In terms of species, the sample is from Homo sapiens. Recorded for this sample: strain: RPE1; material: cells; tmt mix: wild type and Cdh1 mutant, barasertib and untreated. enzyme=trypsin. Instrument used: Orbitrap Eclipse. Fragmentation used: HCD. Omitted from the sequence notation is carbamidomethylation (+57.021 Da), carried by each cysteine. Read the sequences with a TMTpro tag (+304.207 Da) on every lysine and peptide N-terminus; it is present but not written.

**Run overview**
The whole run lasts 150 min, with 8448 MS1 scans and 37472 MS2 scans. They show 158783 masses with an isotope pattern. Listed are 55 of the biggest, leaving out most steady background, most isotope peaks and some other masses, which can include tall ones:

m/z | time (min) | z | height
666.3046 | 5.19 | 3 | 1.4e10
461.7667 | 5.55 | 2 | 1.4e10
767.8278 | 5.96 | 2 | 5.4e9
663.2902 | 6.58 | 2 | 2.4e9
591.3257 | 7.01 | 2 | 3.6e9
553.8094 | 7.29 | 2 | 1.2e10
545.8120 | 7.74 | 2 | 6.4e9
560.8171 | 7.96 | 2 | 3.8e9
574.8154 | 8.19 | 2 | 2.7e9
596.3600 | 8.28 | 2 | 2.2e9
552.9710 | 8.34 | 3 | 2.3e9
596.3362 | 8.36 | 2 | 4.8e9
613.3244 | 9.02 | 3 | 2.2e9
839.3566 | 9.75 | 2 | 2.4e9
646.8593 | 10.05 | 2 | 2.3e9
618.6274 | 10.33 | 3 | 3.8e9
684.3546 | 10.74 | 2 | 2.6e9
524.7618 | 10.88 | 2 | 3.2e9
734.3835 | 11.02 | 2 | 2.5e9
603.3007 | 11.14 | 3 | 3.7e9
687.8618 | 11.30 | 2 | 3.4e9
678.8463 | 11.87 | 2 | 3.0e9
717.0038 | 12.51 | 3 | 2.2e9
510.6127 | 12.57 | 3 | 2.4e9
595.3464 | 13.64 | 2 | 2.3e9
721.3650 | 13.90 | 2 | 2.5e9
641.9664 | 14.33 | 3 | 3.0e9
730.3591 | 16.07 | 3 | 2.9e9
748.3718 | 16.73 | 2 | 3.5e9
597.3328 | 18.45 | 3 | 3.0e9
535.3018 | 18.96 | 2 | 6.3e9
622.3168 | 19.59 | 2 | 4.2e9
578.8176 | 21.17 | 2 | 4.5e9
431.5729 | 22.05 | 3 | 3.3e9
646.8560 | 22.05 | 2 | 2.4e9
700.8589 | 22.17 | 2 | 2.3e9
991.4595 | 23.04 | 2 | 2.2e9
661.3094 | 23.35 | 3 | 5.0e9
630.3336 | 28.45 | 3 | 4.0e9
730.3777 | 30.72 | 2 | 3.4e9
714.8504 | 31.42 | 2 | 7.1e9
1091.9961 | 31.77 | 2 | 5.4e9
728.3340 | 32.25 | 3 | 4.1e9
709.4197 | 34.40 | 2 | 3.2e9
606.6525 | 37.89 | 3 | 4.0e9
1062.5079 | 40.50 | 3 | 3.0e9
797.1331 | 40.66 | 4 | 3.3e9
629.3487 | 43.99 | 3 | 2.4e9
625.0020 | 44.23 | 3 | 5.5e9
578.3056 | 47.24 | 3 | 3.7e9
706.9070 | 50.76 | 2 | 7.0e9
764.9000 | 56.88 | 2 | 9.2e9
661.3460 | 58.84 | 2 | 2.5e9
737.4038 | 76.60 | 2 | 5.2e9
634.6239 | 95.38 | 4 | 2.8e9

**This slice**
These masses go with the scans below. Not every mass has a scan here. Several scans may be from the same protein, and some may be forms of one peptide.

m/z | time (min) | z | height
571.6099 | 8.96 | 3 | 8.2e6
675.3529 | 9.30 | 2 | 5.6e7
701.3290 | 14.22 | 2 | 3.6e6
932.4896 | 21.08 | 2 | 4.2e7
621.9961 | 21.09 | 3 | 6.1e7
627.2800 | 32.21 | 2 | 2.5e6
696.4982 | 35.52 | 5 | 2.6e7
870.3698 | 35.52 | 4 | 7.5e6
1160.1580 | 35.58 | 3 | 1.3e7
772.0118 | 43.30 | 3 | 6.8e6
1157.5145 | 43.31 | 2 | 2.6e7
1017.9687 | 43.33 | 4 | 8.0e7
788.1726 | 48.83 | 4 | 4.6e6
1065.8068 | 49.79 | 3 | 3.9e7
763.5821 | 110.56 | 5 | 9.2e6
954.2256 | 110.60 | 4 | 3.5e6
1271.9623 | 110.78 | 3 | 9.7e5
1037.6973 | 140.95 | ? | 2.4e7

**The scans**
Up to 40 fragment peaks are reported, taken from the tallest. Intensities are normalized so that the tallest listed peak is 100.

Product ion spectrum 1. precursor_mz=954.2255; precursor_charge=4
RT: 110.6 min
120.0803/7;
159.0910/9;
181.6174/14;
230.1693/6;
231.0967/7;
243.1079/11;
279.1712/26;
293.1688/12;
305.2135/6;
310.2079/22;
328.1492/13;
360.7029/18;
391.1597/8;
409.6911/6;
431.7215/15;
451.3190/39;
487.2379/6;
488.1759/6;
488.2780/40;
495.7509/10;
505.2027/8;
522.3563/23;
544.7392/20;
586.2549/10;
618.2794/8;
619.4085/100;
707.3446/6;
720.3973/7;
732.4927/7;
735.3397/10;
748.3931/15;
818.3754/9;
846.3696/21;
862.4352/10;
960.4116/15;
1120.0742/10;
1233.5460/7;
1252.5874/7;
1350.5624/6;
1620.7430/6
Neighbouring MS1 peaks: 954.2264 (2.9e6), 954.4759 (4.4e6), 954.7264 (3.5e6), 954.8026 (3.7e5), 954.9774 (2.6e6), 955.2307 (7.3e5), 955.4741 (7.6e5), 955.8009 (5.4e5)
Fragment matches: F immonium (120.0803), W immonium (159.0910), internal-NQ (243.1079), intact tag (305.2135), y3²⁺ (310.2079), internal-QFD (391.1597), y1 (451.3190), b3-H3PO4 (488.2780), internal-NQFD (505.2027), y2 (522.3563), b3 (586.2549), y3 (619.4085), y4 (732.4927), b5-H3PO4 (748.3931), a5 (818.3754), b5 (846.3696), b6-H3PO4 (862.4352), b6 (960.4116), b9-H3PO4 (1252.5874), b9 (1350.5624)
Top candidate: GGS(ph)PYNQFDIIPGDTLGGHTGPAGDSWLPAK
How sure: 0.90
Not ruled out: none close

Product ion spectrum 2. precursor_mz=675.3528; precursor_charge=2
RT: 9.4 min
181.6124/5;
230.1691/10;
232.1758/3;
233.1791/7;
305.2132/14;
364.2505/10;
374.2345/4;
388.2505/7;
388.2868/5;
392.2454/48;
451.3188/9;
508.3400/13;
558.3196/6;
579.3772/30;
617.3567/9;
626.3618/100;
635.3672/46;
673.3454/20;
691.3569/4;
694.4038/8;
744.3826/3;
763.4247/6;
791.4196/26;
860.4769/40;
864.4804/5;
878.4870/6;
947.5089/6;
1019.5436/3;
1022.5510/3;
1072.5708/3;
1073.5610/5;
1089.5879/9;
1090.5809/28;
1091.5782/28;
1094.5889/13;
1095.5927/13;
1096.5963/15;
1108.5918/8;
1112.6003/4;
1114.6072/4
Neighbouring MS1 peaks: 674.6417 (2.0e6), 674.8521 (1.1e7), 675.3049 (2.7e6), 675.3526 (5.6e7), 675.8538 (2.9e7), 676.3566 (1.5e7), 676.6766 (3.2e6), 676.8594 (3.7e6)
Fragment matches: intact tag (305.2132), a1 (364.2505), b1 (392.2454), y1 (451.3188), y2 (508.3400), b3-H3PO4 (558.3196), y3 (579.3772), precursor-H3PO4²⁺ (626.3618), b4-H3PO4 (673.3454), y4 (694.4038), b5-H3PO4 (744.3826), y5-H3PO4 (763.4247), y6-H3PO4 (860.4769)
Top candidate: SPS(ph)DAGK
How sure: 0.95
Not ruled out: none close

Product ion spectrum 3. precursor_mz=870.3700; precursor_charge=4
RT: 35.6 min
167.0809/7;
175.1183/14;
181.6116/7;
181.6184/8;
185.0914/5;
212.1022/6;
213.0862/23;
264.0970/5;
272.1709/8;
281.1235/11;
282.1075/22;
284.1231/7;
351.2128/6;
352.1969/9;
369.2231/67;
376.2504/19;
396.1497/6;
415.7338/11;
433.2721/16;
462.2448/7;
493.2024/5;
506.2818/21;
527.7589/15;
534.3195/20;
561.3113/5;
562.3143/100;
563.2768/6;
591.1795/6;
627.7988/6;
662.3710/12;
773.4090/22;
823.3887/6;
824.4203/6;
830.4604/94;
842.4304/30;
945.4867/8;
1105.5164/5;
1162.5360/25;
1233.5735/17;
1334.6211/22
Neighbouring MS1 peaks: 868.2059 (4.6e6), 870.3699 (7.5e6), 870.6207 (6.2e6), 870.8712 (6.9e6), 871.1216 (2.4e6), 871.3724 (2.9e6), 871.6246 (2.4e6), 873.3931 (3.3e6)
Fragment matches: y1 (175.1183), internal-PD-CO (185.0914), internal-PN (212.1022), internal-PD (213.0862), y2 (272.1709), internal-GEP (284.1231), y3-H2O (351.2128), y3-NH3 (352.1969), y3 (369.2231), b1 (376.2504), y8²⁺ (415.7338), b2 (433.2721), internal-PAGVH (462.2448), y4 (506.2818), a3 (534.3195), b3 (562.3143), internal-PNS(ph)PD (591.1795), y6 (662.3710), b5 (773.4090), y16²⁺ (823.3887), y8 (830.4604), b6-H3PO4 (842.4304), y9 (945.4867), y10 (1105.5164), y11 (1162.5360), y12 (1233.5735), y13 (1334.6211)
Top candidate: AGEPNS(ph)PDAEEANS(ph)PDVTAGCDPAGVHPPR
How sure: 0.99
Not ruled out: none close

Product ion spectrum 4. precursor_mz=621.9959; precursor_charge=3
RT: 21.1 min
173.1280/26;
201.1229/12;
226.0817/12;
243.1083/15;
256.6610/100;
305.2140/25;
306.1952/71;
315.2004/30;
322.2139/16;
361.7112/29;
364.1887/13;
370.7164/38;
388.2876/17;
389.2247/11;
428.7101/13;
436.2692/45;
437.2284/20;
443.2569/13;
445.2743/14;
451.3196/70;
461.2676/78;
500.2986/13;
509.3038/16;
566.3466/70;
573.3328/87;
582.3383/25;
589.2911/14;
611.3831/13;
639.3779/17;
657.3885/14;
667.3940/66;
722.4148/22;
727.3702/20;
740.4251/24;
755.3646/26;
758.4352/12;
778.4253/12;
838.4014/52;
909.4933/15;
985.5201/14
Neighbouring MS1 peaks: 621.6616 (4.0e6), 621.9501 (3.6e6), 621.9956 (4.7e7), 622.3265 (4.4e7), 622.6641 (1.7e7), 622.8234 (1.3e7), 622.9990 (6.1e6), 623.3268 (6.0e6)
Fragment matches: intact tag (305.2140), y4-H2O²⁺ (389.2247), y1 (451.3196), b2-H3PO4 (461.2676), y2 (566.3466), b4-H3PO4 (657.3885), y3 (667.3940), a4 (727.3702), b4 (755.3646), b5-H3PO4 (758.4352), y4-NH3 (778.4253), b5-H2O (838.4014), y5 (909.4933)
Top candidate: SS(ph)PVTVNQTDK
How sure: 0.90
Not ruled out: S(ph)SPVTVNQTDK, probability 0.10
The site of the modification is ambiguous.

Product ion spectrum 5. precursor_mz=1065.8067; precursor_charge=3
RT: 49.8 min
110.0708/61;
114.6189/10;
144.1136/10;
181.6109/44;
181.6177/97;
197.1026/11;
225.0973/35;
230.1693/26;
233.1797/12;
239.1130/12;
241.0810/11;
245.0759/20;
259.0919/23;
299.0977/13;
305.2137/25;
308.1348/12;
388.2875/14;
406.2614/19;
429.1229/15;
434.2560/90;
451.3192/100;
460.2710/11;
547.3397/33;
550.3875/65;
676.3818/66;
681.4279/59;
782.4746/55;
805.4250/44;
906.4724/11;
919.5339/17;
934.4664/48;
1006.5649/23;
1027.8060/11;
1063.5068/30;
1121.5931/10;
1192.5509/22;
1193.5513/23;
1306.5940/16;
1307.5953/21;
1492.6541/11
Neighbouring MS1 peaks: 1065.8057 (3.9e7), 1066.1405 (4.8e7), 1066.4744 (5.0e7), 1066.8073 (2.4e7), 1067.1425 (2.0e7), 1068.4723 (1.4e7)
Fragment matches: H immonium (110.0708), internal-SH-CO (197.1026), internal-SH (225.0973), internal-HT (239.1130), internal-EE-H2O (241.0810), internal-DE (245.0759), internal-EE (259.0919), intact tag (305.2137), a1 (406.2614), b1 (434.2560), y1 (451.3192), y5²⁺ (460.2710), b2 (547.3397), y2 (550.3875), b3 (676.3818), y3 (681.4279), y4 (782.4746), b4 (805.4250), a5 (906.4724), y5 (919.5339), b5 (934.4664), y6 (1006.5649), b6 (1063.5068), y7 (1121.5931), b7 (1192.5509), b7 iso1 (1193.5513), b8 (1306.5940), b8 iso1 (1307.5953)
Top candidate: ELEEEEENS(ph)DEDELDSHTMVK
How sure: 0.99
Not ruled out: none close

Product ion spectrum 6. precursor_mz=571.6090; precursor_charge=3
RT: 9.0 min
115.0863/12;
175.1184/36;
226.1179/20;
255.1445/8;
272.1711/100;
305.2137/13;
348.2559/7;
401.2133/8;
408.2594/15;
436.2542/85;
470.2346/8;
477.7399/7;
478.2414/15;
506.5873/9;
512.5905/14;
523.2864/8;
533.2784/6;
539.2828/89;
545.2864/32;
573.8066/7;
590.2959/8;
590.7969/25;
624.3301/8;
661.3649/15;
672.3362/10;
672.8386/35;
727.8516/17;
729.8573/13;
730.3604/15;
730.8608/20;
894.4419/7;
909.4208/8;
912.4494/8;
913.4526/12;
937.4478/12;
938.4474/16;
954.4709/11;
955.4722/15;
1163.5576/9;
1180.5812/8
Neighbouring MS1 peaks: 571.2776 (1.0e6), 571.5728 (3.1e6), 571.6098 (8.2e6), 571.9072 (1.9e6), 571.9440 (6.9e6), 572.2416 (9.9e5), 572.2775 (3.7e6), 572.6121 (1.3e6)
Fragment matches: y1 (175.1184), y2-NH3 (255.1445), y2 (272.1711), intact tag (305.2137), a1 (408.2594), b1 (436.2542), y4-H3PO4 (470.2346), y9-H3PO4²⁺ (477.7399), y11-H3PO4²⁺ (590.2959), b3 (661.3649), b10-H3PO4²⁺ (672.3362), y9-H3PO4 (954.4709)
Top candidate: MPQPSSGRES(ph)PR
How sure: 0.85
Not ruled out: none close

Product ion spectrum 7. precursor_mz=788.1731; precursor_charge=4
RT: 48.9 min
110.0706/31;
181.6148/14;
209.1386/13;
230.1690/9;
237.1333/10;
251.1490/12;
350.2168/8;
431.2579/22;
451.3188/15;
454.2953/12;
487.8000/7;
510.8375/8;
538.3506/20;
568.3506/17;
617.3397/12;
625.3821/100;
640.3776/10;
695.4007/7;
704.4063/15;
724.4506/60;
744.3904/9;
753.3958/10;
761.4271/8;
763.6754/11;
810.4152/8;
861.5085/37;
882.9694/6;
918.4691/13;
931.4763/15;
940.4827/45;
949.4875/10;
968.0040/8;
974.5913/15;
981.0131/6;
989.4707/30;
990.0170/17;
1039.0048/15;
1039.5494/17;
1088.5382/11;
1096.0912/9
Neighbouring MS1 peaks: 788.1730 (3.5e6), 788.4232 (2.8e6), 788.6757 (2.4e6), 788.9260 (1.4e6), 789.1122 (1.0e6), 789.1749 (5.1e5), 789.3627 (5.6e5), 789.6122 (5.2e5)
Fragment matches: H immonium (110.0706), internal-HV-CO (209.1386), internal-HV (237.1333), internal-LH (251.1490), internal-VLH (350.2168), y5²⁺ (431.2579), y1 (451.3188), b3-H3PO4²⁺ (454.2953), y6²⁺ (487.8000), b4-H3PO4²⁺ (510.8375), y2 (538.3506), b5-H3PO4²⁺ (568.3506), b5²⁺ (617.3397), y3 (625.3821), b7-H3PO4²⁺ (640.3776), b8-H3PO4²⁺ (704.4063), y4 (724.4506), b8-H2O²⁺ (744.3904), b8²⁺ (753.3958), b9-H3PO4²⁺ (761.4271), precursor-H3PO4⁴⁺ (763.6754), b9²⁺ (810.4152), y5 (861.5085), b11-H3PO4²⁺ (882.9694), b12-H3PO4²⁺ (940.4827), y6 (974.5913), b12²⁺ (989.4707), b13-H3PO4²⁺ (990.0170), b13²⁺ (1039.0048), b14-H3PO4²⁺ (1039.5494), b14²⁺ (1088.5382), b15-H3PO4²⁺ (1096.0912)
Top candidate: KTS(ph)LDGSQNQDDVVLHVSSK
How sure: 0.65
Not ruled out: KT(ph)SLDGSQNQDDVVLHVSSK, probability 0.35
The site of the modification is ambiguous.

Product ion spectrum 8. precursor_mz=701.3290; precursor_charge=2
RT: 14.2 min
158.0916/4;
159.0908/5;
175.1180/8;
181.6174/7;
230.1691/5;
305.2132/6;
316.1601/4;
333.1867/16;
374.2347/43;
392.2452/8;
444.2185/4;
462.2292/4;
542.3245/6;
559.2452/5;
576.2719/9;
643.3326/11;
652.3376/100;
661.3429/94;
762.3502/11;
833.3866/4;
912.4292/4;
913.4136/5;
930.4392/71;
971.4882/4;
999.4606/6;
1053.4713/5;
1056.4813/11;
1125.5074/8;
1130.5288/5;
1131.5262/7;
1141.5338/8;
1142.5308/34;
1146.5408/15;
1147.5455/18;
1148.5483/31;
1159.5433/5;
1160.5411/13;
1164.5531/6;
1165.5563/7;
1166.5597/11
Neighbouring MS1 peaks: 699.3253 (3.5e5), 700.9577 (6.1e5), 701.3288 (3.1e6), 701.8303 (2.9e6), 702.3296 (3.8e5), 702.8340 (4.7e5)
Fragment matches: y1-NH3 (158.0916), W immonium (159.0908), y1 (175.1180), intact tag (305.2132), y3-NH3 (316.1601), y3 (333.1867), a1 (444.2185), y4 (462.2292), b3-H3PO4 (542.3245), y5-NH3 (559.2452), y5 (576.2719), precursor-H3PO4²⁺ (652.3376), y6 (762.3502), y7 (833.3866), y8-H2O (912.4292), y8-NH3 (913.4136), y8 (930.4392), b6-H3PO4 (971.4882)
Top candidate: S(ph)PAWNETGR
How sure: 0.99
Not ruled out: none close

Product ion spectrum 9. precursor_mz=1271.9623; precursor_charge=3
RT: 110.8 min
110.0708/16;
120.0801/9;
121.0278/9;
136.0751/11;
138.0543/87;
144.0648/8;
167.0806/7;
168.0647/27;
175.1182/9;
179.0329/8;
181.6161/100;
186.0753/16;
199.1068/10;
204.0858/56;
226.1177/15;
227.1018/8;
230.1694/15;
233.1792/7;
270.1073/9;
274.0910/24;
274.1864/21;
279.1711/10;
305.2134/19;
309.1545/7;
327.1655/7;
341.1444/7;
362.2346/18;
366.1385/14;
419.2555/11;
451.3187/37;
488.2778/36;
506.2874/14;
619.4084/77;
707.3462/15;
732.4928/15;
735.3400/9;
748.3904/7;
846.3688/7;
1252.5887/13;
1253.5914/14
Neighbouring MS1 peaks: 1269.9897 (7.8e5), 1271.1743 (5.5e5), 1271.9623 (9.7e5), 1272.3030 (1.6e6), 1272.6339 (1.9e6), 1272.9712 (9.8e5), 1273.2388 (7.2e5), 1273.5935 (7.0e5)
Same neutral mass as scan 1, at another charge and at about the same time. The peaks in common include that scan's b5, y1, y3 and y4.
Fragment matches: H immonium (110.0708), F immonium (120.0801), Y immonium (136.0751), internal-GPA (226.1177), internal-PGD (270.1073), intact tag (305.2134), internal-TGPA (327.1655), internal-PAGD (341.1444), b1 (362.2346), b2 (419.2555), y1 (451.3187), b3-H3PO4 (488.2778), y3 (619.4084), y4 (732.4928), b5-H3PO4 (748.3904), b5 (846.3688), b9-H3PO4 (1252.5887), b9-H3PO4 iso1 (1253.5914)
Top candidate: GGS(ph)PYNQFDIIPGDTLGGHTGPAGDSWLPAK
How sure: 0.90
Not ruled out: none close

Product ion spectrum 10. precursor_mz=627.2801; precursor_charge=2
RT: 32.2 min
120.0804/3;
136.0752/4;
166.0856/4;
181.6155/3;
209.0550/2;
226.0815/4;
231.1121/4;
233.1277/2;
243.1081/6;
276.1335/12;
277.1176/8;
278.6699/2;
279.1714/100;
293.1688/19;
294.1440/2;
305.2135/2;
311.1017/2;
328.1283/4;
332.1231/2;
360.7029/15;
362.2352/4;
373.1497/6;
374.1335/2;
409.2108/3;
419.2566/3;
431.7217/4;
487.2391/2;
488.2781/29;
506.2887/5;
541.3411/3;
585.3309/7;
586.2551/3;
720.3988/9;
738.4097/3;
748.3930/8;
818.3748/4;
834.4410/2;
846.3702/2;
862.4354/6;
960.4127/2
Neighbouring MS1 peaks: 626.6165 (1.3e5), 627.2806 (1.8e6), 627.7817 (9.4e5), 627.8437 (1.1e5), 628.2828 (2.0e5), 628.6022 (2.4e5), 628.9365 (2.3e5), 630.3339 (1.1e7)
Against scan 9, the neutral mass is about 2560.32 Da lighter. Recurring here: scan 9's b1, b2 and b5.
Fragment matches: F immonium (120.0804), Y immonium (136.0752), y1 (166.0856), y2-H2O (276.1335), y2-NH3 (277.1176), y2 (294.1440), intact tag (305.2135), b1 (362.2352), b2 (419.2566), b3-H3PO4 (488.2781), b4-H3PO4 (585.3309), b3 (586.2551), b5-H3PO4 (748.3930), a5 (818.3748), b5 (846.3702), b6-H3PO4 (862.4354), b6 (960.4127)
Top candidate: GGS(ph)PYNQF
How sure: 0.99
Not ruled out: none close

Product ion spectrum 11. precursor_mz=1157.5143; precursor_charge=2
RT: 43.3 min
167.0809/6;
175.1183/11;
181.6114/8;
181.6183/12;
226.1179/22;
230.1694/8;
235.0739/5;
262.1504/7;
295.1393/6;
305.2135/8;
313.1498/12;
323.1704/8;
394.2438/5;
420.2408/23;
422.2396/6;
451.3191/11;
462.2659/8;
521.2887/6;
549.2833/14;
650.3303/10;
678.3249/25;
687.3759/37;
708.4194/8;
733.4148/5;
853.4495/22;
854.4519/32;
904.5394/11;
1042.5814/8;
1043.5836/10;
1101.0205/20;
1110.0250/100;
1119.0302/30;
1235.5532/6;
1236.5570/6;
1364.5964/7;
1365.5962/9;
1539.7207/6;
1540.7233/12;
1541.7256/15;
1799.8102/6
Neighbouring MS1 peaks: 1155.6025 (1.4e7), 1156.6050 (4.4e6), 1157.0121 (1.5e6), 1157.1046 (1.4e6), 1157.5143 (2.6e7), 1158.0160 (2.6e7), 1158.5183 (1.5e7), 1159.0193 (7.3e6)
Fragment matches: y1 (175.1183), y2 (262.1504), internal-PQS-H2O (295.1393), intact tag (305.2135), internal-PQS (313.1498), b1 (420.2408), y4 (462.2659), a2 (521.2887), b2 (549.2833), a3 (650.3303), b3 (678.3249), y6 (687.3759), y8-H3PO4 (853.4495)
Top candidate: DEEPSGWEEPS(ph)PQSISR
How sure: 0.98
Not ruled out: none close

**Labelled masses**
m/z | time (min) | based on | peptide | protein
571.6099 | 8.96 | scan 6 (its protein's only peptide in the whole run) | MPQPSSGRES(ph)PR | NDUFV3 (rests on one peptide)
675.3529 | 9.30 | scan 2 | SPS(ph)DAGK | NAV3
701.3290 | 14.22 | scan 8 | S(ph)PAWNETGR | TNRC6B
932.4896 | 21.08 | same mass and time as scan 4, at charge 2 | SS(ph)PVTVNQTDK (site uncertain) | NAV3
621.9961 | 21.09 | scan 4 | SS(ph)PVTVNQTDK (site uncertain) | NAV3
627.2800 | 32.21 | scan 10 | GGS(ph)PYNQF | TNRC6B
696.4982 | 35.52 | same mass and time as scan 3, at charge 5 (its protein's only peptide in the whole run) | AGEPNS(ph)PDAEEANS(ph)PDVTAGCDPAGVHPPR | NSUN2 (rests on one peptide)
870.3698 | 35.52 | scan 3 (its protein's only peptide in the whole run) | AGEPNS(ph)PDAEEANS(ph)PDVTAGCDPAGVHPPR | NSUN2 (rests on one peptide)
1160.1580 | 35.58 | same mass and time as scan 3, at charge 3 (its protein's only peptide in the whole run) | AGEPNS(ph)PDAEEANS(ph)PDVTAGCDPAGVHPPR | NSUN2 (rests on one peptide)
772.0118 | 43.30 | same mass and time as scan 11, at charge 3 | DEEPSGWEEPS(ph)PQSISR | TNRC6B
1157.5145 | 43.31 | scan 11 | DEEPSGWEEPS(ph)PQSISR | TNRC6B
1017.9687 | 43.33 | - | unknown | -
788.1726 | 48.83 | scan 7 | KTS(ph)LDGSQNQDDVVLHVSSK (site uncertain) | NAV3
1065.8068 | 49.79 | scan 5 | ELEEEEENS(ph)DEDELDSHTMVK | STK3
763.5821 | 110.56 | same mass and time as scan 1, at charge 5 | GGS(ph)PYNQFDIIPGDTLGGHTGPAGDSWLPAK | TNRC6B
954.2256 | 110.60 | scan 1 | GGS(ph)PYNQFDIIPGDTLGGHTGPAGDSWLPAK | TNRC6B
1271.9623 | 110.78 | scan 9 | GGS(ph)PYNQFDIIPGDTLGGHTGPAGDSWLPAK | TNRC6B
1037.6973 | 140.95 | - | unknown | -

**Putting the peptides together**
- Scans 1, 8, 9, 10 and 11: 4 peptides of Trinucleotide repeat-containing gene 6B protein (TNRC6B, Q9UPQ9). These scans cover residues 803-811, 869-885 and 1430-1460 of its 1833 residues.
- Scans 2, 4 and 7: 3 peptides of Neuron navigator 3 (NAV3, Q8IVL0). These scans cover residues 1037-1043, 1111-1130 and 1189-1199 of its 2385 residues.